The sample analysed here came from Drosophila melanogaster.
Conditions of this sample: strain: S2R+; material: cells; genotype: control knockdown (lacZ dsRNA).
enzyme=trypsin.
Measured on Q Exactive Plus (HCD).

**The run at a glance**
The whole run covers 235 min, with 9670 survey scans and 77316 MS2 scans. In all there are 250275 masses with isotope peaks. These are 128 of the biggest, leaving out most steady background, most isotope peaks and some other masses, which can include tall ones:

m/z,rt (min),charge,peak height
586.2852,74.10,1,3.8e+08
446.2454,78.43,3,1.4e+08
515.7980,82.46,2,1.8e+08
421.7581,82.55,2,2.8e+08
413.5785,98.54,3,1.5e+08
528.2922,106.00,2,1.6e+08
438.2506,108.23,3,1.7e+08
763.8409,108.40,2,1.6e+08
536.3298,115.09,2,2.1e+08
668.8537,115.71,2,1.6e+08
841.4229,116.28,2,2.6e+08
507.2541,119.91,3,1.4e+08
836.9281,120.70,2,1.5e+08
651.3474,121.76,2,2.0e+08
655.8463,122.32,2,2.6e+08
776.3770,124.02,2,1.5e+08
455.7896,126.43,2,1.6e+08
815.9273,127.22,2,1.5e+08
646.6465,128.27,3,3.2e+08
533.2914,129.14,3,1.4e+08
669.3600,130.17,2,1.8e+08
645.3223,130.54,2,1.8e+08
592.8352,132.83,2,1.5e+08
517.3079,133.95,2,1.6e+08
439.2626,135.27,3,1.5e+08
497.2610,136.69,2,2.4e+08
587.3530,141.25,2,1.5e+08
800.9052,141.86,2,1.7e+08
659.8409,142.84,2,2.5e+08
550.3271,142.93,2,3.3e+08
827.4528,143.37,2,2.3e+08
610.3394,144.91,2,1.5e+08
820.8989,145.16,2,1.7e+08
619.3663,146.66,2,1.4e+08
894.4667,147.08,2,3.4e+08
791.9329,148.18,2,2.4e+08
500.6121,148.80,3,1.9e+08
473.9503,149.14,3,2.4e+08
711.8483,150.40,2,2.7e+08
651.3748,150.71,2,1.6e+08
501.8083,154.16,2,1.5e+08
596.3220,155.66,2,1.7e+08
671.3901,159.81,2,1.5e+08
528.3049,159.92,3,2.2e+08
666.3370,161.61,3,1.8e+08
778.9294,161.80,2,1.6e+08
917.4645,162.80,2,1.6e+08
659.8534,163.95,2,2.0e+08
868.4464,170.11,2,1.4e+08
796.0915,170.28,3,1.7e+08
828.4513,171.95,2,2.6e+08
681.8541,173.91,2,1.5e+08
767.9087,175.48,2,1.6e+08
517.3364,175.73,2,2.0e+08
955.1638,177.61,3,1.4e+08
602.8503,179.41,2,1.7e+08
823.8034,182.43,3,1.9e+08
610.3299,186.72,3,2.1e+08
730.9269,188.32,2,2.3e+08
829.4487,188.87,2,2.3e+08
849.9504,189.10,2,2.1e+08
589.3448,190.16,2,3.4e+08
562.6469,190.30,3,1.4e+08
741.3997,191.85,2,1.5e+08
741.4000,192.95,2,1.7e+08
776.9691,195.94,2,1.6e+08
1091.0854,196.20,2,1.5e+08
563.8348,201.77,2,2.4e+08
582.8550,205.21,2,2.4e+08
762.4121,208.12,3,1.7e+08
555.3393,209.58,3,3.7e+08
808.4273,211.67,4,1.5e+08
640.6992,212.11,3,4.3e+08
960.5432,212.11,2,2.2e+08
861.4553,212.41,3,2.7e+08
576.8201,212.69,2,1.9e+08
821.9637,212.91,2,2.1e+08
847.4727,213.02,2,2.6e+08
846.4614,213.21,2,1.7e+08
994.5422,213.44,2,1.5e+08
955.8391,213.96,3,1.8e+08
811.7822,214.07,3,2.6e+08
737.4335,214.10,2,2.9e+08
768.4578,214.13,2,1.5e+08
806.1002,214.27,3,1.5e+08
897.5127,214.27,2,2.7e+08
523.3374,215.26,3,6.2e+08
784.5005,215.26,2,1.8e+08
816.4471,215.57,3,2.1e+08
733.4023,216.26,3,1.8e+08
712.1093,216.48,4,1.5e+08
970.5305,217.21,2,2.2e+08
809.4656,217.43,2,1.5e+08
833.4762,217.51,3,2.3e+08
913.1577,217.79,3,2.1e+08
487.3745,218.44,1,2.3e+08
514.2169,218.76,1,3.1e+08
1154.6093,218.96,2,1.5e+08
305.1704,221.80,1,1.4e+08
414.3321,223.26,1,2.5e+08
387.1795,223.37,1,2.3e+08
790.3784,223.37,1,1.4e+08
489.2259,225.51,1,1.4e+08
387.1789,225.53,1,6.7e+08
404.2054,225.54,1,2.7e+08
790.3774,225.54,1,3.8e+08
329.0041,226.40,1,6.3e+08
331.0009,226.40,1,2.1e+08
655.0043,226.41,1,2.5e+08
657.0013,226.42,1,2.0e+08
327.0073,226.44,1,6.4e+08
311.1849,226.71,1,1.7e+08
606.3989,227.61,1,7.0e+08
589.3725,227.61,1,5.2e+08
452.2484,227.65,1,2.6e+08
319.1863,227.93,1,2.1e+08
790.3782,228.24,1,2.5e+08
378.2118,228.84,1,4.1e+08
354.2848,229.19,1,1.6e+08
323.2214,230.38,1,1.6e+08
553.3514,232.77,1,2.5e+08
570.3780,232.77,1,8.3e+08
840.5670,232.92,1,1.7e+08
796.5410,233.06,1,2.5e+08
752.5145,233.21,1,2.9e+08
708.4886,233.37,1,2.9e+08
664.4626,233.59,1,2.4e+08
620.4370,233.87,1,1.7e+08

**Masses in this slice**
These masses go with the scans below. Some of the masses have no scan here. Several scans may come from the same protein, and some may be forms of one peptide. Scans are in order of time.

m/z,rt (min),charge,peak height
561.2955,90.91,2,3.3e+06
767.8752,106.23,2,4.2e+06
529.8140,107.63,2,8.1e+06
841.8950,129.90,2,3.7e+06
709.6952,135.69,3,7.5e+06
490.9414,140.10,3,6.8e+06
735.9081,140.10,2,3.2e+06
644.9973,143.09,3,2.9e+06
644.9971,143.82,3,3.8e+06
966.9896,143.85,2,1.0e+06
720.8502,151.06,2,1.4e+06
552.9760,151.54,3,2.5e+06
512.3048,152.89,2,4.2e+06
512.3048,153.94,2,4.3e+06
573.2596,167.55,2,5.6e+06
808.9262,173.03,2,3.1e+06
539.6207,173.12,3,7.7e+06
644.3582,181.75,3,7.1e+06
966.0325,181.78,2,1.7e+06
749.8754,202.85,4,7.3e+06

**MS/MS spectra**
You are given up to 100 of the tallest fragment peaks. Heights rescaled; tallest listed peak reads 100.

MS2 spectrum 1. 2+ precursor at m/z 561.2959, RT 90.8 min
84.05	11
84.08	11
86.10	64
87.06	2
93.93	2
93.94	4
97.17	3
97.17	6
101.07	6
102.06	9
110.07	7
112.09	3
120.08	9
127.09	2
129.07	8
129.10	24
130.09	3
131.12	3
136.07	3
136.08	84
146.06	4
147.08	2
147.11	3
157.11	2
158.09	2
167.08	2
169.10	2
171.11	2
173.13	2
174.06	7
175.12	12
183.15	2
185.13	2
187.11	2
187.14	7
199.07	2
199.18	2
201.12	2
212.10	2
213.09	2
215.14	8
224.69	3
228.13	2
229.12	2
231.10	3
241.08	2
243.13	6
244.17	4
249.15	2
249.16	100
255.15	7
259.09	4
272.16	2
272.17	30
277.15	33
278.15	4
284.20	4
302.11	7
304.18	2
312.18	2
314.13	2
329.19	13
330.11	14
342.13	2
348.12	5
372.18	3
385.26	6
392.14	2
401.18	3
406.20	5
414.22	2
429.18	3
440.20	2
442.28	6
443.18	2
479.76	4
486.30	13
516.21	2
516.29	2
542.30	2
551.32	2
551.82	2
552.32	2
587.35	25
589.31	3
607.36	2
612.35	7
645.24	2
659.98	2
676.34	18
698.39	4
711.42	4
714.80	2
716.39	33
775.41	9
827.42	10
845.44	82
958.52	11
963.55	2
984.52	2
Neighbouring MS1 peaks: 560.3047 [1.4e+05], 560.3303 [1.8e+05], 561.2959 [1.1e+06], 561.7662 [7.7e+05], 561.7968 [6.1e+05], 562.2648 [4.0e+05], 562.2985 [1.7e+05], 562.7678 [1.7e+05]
Best match: YLEETTIPR (0.99)
What each peak is:
249.16	a2
136.08	immonium Y
845.44	y7
86.10	immonium L/I
277.15	b2
716.39	y6
272.17	y2
587.35	y5
486.30	y4
175.12	y1
958.52	y8
84.05	immonium E-18
827.42	y7-18
102.06	immonium E
215.14	internal TI
255.15	y2-17
187.14	internal TI-28
385.26	y3
243.13	internal LE
406.20	b3
698.39	y6-18
259.09	internal EE
479.76	y8^2+
372.18	internal LEE
231.10	internal ET
112.09	immonium R-17
157.11	y1-18
213.09	internal ET-18
158.09	y1-17
241.08	internal EE-18
414.22	y7-18^2+

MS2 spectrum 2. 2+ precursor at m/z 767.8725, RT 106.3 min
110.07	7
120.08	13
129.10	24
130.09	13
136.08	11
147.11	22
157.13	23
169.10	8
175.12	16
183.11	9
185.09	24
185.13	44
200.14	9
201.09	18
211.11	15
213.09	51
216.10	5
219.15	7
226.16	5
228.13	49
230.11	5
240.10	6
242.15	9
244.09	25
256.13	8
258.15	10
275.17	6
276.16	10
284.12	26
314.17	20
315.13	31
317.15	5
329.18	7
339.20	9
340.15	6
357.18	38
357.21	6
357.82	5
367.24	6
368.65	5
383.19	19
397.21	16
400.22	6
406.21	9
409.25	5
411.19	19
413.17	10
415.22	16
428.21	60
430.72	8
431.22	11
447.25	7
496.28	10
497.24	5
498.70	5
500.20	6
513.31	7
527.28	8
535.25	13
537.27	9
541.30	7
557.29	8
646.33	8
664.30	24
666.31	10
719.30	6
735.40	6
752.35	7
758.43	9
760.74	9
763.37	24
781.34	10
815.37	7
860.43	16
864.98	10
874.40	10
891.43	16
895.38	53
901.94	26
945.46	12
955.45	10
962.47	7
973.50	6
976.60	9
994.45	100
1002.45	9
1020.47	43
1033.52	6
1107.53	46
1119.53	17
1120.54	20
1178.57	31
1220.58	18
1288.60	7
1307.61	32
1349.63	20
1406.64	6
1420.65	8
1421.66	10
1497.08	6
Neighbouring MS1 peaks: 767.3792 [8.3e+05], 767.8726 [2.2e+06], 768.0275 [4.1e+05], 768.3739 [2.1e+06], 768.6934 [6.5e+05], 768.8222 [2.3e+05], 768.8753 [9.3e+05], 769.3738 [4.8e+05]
Best match: INEAIVNDENFEK (0.99)
What each peak is:
994.45	y8
428.21	b4
895.38	y7
228.13	b2
1107.53	y9
357.18	b3
1307.61	y11
1178.57	y10
315.13	internal NEA
129.10	y1-18
147.11	y1
314.17	internal EAI
411.19	b4-17
211.11	b2-17
120.08	immonium F
130.09	y1-17
781.34	y6
276.16	y2
666.31	y5
1421.66	y12
258.15	y2-18
200.14	a2
537.27	y4
541.30	b5
329.18	a3
340.15	b3-17
400.22	a4

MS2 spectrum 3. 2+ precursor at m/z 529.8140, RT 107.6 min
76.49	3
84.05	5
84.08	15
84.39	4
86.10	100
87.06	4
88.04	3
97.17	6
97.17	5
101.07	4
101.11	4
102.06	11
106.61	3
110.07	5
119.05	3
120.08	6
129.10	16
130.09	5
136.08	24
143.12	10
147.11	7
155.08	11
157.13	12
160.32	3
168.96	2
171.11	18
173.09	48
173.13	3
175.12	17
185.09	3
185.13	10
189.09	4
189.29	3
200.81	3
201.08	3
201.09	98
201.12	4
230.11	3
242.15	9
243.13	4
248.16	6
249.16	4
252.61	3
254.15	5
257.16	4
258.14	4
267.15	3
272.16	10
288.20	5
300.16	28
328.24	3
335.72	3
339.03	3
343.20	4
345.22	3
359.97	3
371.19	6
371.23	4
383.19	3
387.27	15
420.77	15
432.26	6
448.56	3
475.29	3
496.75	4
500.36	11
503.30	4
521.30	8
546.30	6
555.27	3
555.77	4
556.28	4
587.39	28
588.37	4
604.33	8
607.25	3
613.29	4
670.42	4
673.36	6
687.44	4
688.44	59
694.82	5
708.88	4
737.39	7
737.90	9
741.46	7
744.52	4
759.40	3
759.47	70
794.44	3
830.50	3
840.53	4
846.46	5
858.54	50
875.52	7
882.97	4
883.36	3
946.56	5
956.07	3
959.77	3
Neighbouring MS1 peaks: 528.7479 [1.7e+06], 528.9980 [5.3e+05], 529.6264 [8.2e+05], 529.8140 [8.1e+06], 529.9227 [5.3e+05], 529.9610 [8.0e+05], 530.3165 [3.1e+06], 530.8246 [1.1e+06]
Best match: AEVATSIVLR (0.99)
What each peak is:
86.10	immonium L/I
201.09	b2
759.47	y7
688.44	y6
858.54	y8
173.09	a2
300.16	b3
587.39	y5
171.11	internal VA
175.12	y1
387.27	y3
420.77	y8-18^2+
102.06	immonium E
500.36	y4
143.12	internal VA-28
272.16	a3
521.30	p-17^2+
741.46	y7-18
371.19	b4
84.05	immonium E-18
288.20	y2
371.23	y7-18^2+
189.09	internal TS
840.53	y8-18
670.42	y6-18
201.12	internal SI
343.20	a4
173.13	internal SI-28
335.72	y6-18^2+
Probably co-isolated: LASTVISQLK, charge 2, m/z 530.32; its peaks: y1 147.11, b2 185.13, y4 475.29, y5 588.37, y6 687.44, y8 875.52, y9 946.56

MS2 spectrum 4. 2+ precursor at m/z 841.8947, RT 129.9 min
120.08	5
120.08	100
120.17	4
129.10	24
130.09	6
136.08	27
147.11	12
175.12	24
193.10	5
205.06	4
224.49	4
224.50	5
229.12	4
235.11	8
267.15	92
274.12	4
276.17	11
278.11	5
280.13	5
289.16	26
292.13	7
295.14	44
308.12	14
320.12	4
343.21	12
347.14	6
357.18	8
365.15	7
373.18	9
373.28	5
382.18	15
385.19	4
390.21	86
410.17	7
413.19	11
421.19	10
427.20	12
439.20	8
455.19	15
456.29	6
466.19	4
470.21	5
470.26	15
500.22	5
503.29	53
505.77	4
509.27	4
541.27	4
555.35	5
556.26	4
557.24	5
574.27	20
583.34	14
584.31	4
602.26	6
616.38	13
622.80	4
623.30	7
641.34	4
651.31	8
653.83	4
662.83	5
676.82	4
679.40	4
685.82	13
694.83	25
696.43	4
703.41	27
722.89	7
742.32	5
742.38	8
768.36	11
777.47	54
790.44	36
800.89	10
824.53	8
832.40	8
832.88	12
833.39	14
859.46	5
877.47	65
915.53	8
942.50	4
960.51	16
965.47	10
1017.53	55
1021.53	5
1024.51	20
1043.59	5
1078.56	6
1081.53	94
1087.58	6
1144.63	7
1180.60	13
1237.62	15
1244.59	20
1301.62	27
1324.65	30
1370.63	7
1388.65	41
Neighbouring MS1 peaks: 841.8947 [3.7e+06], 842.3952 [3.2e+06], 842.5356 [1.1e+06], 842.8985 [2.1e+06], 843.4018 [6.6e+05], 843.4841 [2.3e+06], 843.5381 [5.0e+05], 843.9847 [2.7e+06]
Best match: FFSGYGM[Oxidation]SSSIITNR (0.99)
What each peak is:
120.08	immonium F
1081.53	y10
267.15	a2
390.21	y3
877.47	y8
1017.53	y10-64
503.29	y4
295.14	b2
1388.65	y13
790.44	y7
1324.65	y13-64
136.08	immonium Y
703.41	y6
1301.62	y12
289.16	y2
694.83	y13^2+
175.12	y1
1244.59	y11
1024.51	y9
574.27	a5
960.51	y9-64
1237.62	y12-64
455.19	internal FSGY
382.18	b3
833.39	p-17^2+
308.12	internal SGY
616.38	y5
1180.60	y11-64
685.82	y13-18^2+
832.88	p-18^2+
768.36	y14^2+
421.19	b4-18
373.18	y3-17
439.20	b4
651.31	y12^2+
235.11	internal FS
365.15	internal SGYG
292.13	internal FSG
1370.63	y13-18
602.26	b5
278.11	internal GYG
859.46	y8-18
662.83	y13-64^2+
742.32	b7-64
205.06	internal GM[Oxidation]
509.27	y10-64^2+
541.27	y10^2+
274.12	internal FSG-18
622.80	y11^2+

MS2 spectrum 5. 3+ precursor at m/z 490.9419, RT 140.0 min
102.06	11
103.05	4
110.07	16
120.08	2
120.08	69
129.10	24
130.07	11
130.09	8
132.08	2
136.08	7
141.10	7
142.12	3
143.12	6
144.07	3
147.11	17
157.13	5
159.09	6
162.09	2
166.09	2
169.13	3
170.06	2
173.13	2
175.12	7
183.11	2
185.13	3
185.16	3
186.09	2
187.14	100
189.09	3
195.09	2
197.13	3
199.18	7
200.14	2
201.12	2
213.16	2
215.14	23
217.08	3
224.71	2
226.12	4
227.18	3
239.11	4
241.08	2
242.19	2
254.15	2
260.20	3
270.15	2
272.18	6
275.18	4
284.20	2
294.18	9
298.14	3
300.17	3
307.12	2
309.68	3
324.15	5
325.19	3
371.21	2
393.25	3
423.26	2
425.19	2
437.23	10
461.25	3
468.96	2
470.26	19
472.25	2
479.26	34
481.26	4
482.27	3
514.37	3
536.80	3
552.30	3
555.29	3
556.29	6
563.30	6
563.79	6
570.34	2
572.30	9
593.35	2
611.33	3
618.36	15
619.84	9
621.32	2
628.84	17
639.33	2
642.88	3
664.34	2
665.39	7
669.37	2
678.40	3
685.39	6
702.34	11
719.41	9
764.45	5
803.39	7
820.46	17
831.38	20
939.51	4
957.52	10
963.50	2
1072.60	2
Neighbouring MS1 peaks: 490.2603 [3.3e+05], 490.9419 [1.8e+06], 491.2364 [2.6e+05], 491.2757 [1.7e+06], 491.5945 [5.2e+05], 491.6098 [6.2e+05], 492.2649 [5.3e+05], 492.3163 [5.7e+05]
Best match: TLLWHTTPQVFK (0.99)
What each peak is:
187.14	a2
120.08	immonium F
479.26	y8^2+
129.10	y1-18
215.14	b2
470.26	y8-18^2+
147.11	y1
628.84	y10^2+
820.46	y7
110.07	immonium H
618.36	y5
957.52	y8
437.23	internal LWH
572.30	y9^2+
294.18	y2
719.41	y6
619.84	y10-18^2+
130.09	y1-17
199.18	internal LL-28
685.39	y11^2+
159.09	immonium W
563.79	y9-17^2+
272.18	internal LW-28
563.30	y9-18^2+
324.15	internal WH
939.51	y8-18
226.12	internal PQ
239.11	internal HT
197.13	y3^2+
393.25	y3
300.17	internal LW
325.19	internal PQV
227.18	internal LL
309.68	y5^2+
472.25	internal PQVF
425.19	internal WHT

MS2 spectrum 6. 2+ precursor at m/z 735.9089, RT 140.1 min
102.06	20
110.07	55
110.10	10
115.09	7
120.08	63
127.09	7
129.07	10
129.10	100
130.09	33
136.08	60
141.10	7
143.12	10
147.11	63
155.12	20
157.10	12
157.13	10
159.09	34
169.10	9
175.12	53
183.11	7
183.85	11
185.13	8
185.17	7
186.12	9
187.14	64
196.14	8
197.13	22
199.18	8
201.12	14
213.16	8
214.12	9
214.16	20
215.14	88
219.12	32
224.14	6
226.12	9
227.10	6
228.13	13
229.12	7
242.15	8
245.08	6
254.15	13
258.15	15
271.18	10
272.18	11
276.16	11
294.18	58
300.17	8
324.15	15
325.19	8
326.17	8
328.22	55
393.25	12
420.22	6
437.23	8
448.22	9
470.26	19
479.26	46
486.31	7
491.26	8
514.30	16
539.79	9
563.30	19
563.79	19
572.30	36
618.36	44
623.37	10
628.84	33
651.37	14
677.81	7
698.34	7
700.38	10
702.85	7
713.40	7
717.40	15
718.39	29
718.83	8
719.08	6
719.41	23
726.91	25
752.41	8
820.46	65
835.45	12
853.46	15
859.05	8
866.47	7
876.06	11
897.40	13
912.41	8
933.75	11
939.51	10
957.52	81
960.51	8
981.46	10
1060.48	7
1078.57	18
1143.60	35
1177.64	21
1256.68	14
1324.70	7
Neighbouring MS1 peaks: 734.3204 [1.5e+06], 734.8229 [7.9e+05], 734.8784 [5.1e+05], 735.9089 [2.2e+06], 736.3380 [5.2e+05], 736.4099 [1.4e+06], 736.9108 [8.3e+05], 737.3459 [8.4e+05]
The same neutral mass as scan 5, at another charge and at about the same time. Recurring here: that scan's y3, y5, y6, y7, y8, y8^2+, y9^2+ and y10^2+.
Best match: TLLWHTTPQVFK (0.99)
What each peak is:
129.10	y1-18
215.14	b2
957.52	y8
820.46	y7
187.14	a2
120.08	immonium F
147.11	y1
294.18	y2
110.07	immonium H
328.22	b3
479.26	y8^2+
618.36	y5
572.30	y9^2+
1143.60	y9
159.09	immonium W
130.09	y1-17
628.84	y10^2+
726.91	p-18^2+
719.41	y6
197.13	b2-18
1177.64	b10
563.79	y9-17^2+
563.30	y9-18^2+
470.26	y8-18^2+
1078.57	b9
514.30	b4
853.46	b7
324.15	internal WH
651.37	b5
1256.68	y10
228.13	internal QV
835.45	b7-18
393.25	y3
272.18	internal LW-28
939.51	y8-18
623.37	a5
539.79	b9^2+
226.12	internal PQ
752.41	b6
300.17	internal LW
437.23	internal LWH
325.19	internal PQV
1324.70	b11
486.31	a4

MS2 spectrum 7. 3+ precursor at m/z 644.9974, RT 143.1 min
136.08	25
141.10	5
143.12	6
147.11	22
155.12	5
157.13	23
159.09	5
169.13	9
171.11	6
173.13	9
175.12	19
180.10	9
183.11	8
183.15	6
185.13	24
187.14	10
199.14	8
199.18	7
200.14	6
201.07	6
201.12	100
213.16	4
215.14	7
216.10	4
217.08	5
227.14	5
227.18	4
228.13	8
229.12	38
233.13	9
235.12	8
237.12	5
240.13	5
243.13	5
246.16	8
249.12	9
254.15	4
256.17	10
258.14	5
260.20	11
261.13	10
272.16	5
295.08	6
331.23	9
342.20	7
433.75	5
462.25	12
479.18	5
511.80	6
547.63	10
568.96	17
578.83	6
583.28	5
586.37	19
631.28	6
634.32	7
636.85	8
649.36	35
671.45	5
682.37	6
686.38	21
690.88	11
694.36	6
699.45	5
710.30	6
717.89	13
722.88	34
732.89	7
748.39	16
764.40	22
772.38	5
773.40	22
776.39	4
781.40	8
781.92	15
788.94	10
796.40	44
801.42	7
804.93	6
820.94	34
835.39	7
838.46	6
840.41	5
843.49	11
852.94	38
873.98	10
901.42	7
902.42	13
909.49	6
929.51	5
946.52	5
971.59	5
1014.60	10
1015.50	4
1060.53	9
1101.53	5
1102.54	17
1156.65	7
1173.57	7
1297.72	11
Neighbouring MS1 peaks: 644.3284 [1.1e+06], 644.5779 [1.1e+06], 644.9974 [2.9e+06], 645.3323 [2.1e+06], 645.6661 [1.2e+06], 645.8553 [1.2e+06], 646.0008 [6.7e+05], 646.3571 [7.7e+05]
Best match: DLLM[Oxidation]M[Oxidation]PNDKGDLNIALK (0.99)
What each peak is:
201.12	a2
796.40	y14^2+
852.94	y15^2+
229.12	b2
649.36	y12^2+
722.88	y13^2+
820.94	y15-64^2+
764.40	y14-64^2+
147.11	y1
568.96	y15^3+
1297.72	y12
690.88	y13-64^2+
260.20	y2
843.49	y8
331.23	y3
342.20	b3
671.45	y6
971.59	y9

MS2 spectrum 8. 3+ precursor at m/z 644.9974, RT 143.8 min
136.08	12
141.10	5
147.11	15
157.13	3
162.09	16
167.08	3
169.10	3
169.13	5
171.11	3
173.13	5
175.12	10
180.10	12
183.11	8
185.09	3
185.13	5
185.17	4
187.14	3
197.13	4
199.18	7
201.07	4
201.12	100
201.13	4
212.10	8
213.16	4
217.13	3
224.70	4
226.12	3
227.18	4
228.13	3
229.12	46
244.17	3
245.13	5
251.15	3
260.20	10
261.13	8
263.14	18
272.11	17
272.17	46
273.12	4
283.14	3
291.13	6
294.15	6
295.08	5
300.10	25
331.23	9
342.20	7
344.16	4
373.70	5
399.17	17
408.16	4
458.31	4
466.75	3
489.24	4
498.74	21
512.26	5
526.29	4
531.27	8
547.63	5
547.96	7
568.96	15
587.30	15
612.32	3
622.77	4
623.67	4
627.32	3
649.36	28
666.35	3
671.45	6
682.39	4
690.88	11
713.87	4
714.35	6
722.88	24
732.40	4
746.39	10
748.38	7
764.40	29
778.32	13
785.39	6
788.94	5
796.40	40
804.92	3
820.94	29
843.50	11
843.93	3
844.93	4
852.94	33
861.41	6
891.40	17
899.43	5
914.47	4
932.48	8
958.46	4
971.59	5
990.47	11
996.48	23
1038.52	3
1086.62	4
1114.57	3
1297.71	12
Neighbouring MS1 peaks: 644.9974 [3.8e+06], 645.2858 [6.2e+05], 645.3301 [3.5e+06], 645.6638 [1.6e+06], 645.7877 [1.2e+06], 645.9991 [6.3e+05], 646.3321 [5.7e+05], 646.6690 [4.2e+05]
Same precursor as scan 7. The peaks in common include scan 7's y8, y9, y12, y12^2+, y13^2+, y14^2+, y15^2+ and y15^3+.
Best match: DLLM[Oxidation]M[Oxidation]PNDKGDLNIALK (0.99)
What each peak is:
201.12	a2
229.12	b2
796.40	y14^2+
852.94	y15^2+
820.94	y15-64^2+
764.40	y14-64^2+
649.36	y12^2+
722.88	y13^2+
568.96	y15^3+
147.11	y1
1297.71	y12
690.88	y13-64^2+
843.50	y8
260.20	y2
331.23	y3
531.27	y14^3+
342.20	b3
671.45	y6
971.59	y9
408.16	internal LM[Oxidation]M[Oxidation]
489.24	b4
1086.62	y10
713.87	y13-18^2+
622.77	b11-18^2+
843.93	y15-18^2+

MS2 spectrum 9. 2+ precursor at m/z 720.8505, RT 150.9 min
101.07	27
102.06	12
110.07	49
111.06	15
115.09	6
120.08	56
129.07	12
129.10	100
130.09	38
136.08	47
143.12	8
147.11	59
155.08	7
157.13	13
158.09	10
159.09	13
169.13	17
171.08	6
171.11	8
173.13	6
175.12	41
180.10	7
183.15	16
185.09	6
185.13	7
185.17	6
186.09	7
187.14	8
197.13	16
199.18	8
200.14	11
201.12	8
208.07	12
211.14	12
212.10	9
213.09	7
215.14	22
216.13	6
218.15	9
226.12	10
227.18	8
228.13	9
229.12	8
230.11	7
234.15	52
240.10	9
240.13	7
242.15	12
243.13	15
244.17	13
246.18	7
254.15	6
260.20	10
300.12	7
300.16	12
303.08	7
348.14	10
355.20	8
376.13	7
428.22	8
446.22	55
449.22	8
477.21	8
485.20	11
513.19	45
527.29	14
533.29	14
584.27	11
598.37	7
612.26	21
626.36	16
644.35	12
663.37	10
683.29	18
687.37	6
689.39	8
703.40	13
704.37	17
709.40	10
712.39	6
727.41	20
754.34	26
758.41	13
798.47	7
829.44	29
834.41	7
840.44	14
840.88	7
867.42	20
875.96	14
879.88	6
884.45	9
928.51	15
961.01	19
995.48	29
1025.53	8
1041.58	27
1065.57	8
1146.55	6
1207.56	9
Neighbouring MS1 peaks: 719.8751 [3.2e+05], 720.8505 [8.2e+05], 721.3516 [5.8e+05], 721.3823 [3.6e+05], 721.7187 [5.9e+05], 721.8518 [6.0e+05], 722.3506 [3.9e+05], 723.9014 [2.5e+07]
Best match: C[Nethylmaleimide]FHVAALQPDSK (0.99)
What each peak is:
129.10	y1-18
147.11	y1
120.08	immonium F
446.22	y4
234.15	y2
110.07	immonium H
513.19	b3
130.09	y1-17
829.44	y8
995.48	b8
101.07	immonium Q
754.34	b6
612.26	b4
867.42	b7
683.29	b5
928.51	y9
533.29	y10^2+
758.41	y7
242.15	internal VAA
584.27	a4
485.20	a3
348.14	a2
1207.56	b10
428.22	y4-18
1065.57	y10
300.12	internal PDS
376.13	b2
687.37	y6
216.13	y2-18

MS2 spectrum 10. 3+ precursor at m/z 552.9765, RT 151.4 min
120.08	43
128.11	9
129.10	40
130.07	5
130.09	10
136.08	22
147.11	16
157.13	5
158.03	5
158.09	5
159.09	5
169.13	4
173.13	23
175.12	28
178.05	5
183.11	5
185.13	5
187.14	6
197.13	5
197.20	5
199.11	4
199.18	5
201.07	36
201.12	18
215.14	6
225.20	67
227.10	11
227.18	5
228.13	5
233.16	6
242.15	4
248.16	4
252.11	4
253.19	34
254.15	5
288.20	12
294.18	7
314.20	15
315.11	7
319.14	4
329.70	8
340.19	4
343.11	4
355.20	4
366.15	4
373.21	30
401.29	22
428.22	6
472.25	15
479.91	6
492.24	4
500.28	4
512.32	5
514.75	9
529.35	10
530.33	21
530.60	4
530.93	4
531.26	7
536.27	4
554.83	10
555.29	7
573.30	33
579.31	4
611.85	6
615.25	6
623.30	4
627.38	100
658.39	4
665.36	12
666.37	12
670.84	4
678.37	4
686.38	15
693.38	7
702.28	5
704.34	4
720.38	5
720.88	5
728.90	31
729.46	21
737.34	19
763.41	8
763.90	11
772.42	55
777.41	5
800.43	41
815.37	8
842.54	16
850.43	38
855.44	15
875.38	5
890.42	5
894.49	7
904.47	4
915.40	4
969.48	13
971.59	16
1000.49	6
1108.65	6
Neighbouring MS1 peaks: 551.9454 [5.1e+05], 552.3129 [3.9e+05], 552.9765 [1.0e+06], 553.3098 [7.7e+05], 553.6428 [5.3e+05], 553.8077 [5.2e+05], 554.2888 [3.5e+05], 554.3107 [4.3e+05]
Best match: LSAYNHEISLQLLR (0.90)
What each peak is:
772.42	y13^2+
728.90	y12^2+
175.12	y1
173.13	a2
401.29	y3
136.08	immonium Y
729.46	y6
201.12	b2
842.54	y7
971.59	y8
288.20	y2
763.90	y13-17^2+
554.83	y9^2+
529.35	y4
815.37	b7
763.41	y13-18^2+
693.38	y11^2+
531.26	b5-18
1108.65	y9
611.85	y10^2+
512.32	y4-17
720.88	y12-17^2+ iso1
254.15	b3-18
158.09	y1-17
183.11	b2-18
720.38	y12-17^2+

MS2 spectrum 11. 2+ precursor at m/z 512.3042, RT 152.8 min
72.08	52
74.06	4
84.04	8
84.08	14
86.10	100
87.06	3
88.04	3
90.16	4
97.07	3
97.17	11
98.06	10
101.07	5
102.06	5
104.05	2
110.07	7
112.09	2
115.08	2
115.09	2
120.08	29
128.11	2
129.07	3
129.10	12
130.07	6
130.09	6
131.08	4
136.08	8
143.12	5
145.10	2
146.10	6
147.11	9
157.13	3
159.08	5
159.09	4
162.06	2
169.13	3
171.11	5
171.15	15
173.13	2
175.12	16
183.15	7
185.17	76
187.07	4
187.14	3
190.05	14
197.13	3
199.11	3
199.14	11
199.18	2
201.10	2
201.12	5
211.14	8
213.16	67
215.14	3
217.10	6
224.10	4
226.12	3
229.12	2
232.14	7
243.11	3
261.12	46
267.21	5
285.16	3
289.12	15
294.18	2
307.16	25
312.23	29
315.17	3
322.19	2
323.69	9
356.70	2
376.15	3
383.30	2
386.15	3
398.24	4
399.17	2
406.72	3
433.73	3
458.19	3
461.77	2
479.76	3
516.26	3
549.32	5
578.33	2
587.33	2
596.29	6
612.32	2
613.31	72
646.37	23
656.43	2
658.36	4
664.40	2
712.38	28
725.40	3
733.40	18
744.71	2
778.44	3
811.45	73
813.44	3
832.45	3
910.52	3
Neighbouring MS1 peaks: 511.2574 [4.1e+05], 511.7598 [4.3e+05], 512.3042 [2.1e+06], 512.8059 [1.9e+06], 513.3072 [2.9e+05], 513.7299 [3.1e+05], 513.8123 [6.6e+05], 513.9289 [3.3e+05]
Best match: LVVVPIC[Nethylmaleimide]R (0.99)
What each peak is:
86.10	immonium L/I
185.17	a2
811.45	y6
613.31	y4
213.16	b2
72.08	immonium V
312.23	b3
712.38	y5
307.16	y4^2+
175.12	y1
171.15	internal VV-28
199.14	internal VV
211.14	internal PI
183.15	internal PI-28
596.29	y4-17
910.52	y7
197.13	internal VP
169.13	internal VP-28
386.15	y2-17
516.26	y3
112.09	immonium R-17
356.70	y5^2+

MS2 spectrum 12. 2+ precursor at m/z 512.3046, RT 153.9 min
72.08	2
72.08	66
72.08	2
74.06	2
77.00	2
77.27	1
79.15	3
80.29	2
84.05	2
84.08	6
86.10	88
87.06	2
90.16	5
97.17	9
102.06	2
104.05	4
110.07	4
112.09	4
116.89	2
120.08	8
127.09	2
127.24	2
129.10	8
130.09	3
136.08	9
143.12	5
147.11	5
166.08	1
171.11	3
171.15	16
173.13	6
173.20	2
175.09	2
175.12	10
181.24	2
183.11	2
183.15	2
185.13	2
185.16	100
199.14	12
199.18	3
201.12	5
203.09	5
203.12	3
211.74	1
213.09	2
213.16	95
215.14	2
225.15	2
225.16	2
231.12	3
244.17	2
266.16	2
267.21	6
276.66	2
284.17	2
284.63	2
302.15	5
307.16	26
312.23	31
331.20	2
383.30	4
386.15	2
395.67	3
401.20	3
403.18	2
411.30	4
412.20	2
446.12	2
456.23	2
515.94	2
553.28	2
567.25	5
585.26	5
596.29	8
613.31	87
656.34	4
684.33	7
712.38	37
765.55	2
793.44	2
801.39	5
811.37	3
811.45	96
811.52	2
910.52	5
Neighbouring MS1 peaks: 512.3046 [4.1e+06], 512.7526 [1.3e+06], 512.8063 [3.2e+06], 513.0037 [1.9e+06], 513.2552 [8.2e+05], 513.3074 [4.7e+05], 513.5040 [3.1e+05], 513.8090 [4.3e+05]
Same precursor as scan 11. Shared peaks include that scan's b2, b3, y1, y4, y4^2+, y5, y6 and y7.
Best match: LVVVPIC[Nethylmaleimide]R (0.99)
What each peak is:
185.16	a2
811.45	y6
213.16	b2
86.10	immonium L/I
613.31	y4
72.08	immonium V
712.38	y5
312.23	b3
307.16	y4^2+
171.15	internal VV-28
199.14	internal VV
175.12	y1
596.29	y4-17
910.52	y7
411.30	b4
383.30	a4
112.09	immonium R-17
403.18	y2
386.15	y2-17

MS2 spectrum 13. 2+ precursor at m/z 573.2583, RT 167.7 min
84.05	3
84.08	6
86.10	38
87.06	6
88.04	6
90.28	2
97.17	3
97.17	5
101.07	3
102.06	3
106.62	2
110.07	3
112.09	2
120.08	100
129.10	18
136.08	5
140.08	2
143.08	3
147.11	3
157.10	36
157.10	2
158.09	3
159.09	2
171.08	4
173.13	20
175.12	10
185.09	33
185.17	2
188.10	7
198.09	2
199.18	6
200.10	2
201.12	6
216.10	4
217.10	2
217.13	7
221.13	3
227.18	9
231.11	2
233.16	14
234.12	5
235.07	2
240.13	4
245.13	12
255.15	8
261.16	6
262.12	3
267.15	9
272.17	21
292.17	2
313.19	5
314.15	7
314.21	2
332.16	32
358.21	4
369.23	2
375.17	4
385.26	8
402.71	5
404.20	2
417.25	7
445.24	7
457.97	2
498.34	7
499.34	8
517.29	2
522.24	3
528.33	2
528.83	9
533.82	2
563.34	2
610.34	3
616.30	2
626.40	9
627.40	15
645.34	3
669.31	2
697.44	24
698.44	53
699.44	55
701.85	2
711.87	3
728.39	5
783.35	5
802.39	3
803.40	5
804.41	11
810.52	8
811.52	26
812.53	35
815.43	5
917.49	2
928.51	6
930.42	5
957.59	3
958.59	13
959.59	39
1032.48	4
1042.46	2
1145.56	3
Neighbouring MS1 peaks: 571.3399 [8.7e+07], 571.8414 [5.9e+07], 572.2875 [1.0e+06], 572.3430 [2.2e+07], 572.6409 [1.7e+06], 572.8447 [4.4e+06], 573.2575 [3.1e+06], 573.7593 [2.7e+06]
Best match: NTFNFFC[Nethylmaleimide]K (0.99)
What each peak is:
120.08	immonium F
129.10	y1-18
188.10	a2
87.06	a1
84.08	immonium K-17
930.42	y6
783.35	y5
375.17	y2
216.10	b2
147.11	y1
522.24	y3
669.31	y4
198.09	b2-18

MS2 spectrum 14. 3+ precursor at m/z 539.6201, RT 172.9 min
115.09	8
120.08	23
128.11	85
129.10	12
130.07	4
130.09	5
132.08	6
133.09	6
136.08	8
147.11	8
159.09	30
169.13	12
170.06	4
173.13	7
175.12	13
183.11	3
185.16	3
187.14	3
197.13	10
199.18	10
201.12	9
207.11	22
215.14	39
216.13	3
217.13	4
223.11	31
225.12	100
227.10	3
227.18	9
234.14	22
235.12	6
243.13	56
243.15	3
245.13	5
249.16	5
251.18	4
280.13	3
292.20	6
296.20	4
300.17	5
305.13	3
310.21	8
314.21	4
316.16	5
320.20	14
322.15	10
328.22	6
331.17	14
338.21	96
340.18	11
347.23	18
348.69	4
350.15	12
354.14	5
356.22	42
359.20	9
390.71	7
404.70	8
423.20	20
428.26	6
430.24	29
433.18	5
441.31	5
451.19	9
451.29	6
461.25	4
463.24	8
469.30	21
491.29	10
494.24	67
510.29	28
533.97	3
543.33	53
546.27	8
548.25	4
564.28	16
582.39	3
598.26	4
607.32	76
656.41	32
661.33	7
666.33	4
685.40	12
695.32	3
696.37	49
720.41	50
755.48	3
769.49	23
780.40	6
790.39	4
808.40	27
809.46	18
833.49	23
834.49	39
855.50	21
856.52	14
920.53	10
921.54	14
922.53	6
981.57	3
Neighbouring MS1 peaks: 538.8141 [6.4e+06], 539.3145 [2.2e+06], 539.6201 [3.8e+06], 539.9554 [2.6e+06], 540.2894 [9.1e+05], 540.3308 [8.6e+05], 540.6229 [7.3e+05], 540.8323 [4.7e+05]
Best match: LPHSEPFLWYISK (0.99)
What each peak is:
696.37	y5
159.09	immonium W
510.29	y4
808.40	b7
120.08	immonium F
234.14	y2
809.46	y6
347.23	y3
564.28	b5
331.17	b6^2+
129.10	y1-18
340.18	y5-17^2+
136.08	immonium Y
147.11	y1
404.70	b7^2+
546.27	b5-18
661.33	b6
780.40	a7
130.09	y1-17
790.39	b7-18
461.25	b8^2+
348.69	y5^2+
216.13	y2-18

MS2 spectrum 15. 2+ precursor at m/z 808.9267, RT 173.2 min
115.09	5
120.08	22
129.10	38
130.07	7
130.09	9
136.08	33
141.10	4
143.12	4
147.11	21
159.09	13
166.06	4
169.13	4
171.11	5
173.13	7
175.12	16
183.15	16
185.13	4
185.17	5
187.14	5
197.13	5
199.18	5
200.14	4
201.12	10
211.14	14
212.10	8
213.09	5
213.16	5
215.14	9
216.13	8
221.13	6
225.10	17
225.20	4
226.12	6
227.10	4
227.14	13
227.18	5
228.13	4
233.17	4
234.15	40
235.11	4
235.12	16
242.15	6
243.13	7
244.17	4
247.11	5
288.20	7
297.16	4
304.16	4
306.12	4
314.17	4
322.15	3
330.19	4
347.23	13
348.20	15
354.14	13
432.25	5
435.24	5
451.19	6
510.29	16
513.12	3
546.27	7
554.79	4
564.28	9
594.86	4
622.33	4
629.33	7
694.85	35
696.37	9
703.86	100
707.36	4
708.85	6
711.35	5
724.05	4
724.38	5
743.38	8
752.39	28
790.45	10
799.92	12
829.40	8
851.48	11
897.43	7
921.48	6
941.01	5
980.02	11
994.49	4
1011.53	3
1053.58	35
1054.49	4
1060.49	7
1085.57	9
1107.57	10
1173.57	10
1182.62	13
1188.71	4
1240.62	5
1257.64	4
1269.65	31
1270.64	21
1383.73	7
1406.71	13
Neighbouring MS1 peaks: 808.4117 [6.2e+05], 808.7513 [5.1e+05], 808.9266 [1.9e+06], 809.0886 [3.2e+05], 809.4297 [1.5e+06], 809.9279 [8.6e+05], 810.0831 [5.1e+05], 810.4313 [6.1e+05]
Same neutral mass as scan 14, in a different charge state and at about the same time. Recurring here: that scan's b5, y1, y2, y3, y4 and y5.
Best match: LPHSEPFLWYISK (0.99)
What each peak is:
703.86	y11^2+
234.15	y2
129.10	y1-18
694.85	y11-18^2+
1053.58	y8
136.08	immonium Y
1269.65	y10
752.39	y12^2+
120.08	immonium F
147.11	y1
225.10	internal HS
183.15	a2
510.29	y4
235.12	internal PH
348.20	b3
211.14	b2
1406.71	y11
1182.62	y9
159.09	immonium W
347.23	y3
354.14	internal HSE
799.92	p-18^2+
1107.57	b9
201.12	internal IS
564.28	b5
130.09	y1-17
696.37	y5
216.13	y2-18
743.38	y12-18^2+
173.13	internal IS-28
546.27	b5-18
921.48	b8
451.19	internal PHSE
435.24	b4
227.10	internal EP
707.36	internal PFLWY
330.19	b3-18
322.15	internal PHS

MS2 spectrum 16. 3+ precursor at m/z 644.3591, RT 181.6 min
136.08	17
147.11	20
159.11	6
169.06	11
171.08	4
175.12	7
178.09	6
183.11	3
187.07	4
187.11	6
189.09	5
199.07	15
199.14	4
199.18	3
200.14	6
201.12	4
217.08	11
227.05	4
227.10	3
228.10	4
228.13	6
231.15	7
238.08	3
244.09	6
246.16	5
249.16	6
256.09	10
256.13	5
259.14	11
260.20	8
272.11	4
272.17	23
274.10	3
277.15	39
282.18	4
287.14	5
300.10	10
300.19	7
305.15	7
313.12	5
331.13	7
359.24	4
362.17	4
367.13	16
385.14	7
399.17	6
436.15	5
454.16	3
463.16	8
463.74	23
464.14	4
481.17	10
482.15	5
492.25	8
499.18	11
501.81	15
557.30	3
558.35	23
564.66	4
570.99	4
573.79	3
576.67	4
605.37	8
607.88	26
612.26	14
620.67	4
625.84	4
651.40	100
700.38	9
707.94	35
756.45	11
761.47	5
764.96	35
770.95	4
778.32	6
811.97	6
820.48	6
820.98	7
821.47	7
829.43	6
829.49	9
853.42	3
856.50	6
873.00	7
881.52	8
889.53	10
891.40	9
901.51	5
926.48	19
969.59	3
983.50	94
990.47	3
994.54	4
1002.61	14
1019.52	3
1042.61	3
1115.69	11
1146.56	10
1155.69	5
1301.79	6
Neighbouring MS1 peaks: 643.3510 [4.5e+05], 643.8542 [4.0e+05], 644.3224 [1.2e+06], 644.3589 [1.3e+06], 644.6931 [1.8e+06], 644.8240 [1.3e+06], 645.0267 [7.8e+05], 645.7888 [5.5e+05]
Best match: EGSENLSVLLQRPTFLK (0.99)
What each peak is:
651.40	y11^2+
764.96	y13^2+
707.94	y12^2+
607.88	y10^2+
558.35	y9^2+
147.11	y1
199.07	internal SE-18
501.81	y8^2+
1002.61	y8
612.26	b6-18
756.45	y13-17^2+
217.08	internal SE
499.18	b5-18
169.06	b2-18
1115.69	y9
256.09	b3-18
889.53	y7
829.49	y14^2+
260.20	y2
605.37	y5
873.00	y15^2+
331.13	internal SEN
385.14	b4-18
300.19	internal LSV
820.98	y14-17^2+
200.14	internal NL-28
244.09	internal EN
228.13	internal NL
159.11	internal SV-28
820.48	y14-18^2+
187.11	internal SV
1301.79	y11
313.12	internal SEN-18
901.51	y16^2+
761.47	y6
189.09	internal SE-28
187.07	b2
201.12	internal LS
282.18	internal LSV-18
183.11	internal LS-18
274.10	b3
Probably co-isolated: C[Nethylmaleimide]AVLYC[Nethylmaleimide]DPR, charge 2, m/z 645.29; its peaks: y1 175.12, y2 272.17, b2 300.10, b3 399.17, y5 778.32, y6 891.40, y7 990.47

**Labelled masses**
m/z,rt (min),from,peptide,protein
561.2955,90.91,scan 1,YLEETTIPR,Bruce
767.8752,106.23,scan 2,INEAIVNDENFEK,Bruce
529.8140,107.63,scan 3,AEVATSIVLR,Bruce
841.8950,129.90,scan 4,FFSGYGM[Oxidation]SSSIITNR,Bruce
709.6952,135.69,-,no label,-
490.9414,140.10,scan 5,TLLWHTTPQVFK,Bruce
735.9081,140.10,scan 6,TLLWHTTPQVFK,Bruce
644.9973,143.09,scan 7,DLLM[Oxidation]M[Oxidation]PNDKGDLNIALK,Bruce
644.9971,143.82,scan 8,DLLM[Oxidation]M[Oxidation]PNDKGDLNIALK,Bruce
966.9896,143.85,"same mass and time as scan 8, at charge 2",DLLM[Oxidation]M[Oxidation]PNDKGDLNIALK,Bruce
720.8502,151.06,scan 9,C[Nethylmaleimide]FHVAALQPDSK,Bruce
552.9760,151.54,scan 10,LSAYNHEISLQLLR,Bruce
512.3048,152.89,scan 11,LVVVPIC[Nethylmaleimide]R,Bruce
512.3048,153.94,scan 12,LVVVPIC[Nethylmaleimide]R,Bruce
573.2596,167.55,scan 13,NTFNFFC[Nethylmaleimide]K,Bruce
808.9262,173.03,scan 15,LPHSEPFLWYISK,Bruce
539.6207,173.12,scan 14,LPHSEPFLWYISK,Bruce
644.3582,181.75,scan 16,EGSENLSVLLQRPTFLK,Bruce
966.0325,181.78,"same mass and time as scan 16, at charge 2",EGSENLSVLLQRPTFLK,Bruce
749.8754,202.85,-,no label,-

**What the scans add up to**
- Scans 1, 2, 3, 4, 5, 6, 7, 8, 9, 10, 11, 12, 13, 14, 15 and 16: 12 peptides of Dual E2 ubiquitin-conjugating enzyme/E3 ubiquitin-protein ligase BIRC6 (Bruce, A0A0B4KG50). These scans cover residues 2599-2606, 2784-2796, 2801-2815, 2881-2897, 3082-3098, 3105-3117, 3322-3331, 3411-3422, 3466-3491 and 3641-3657 of its 4976 residues.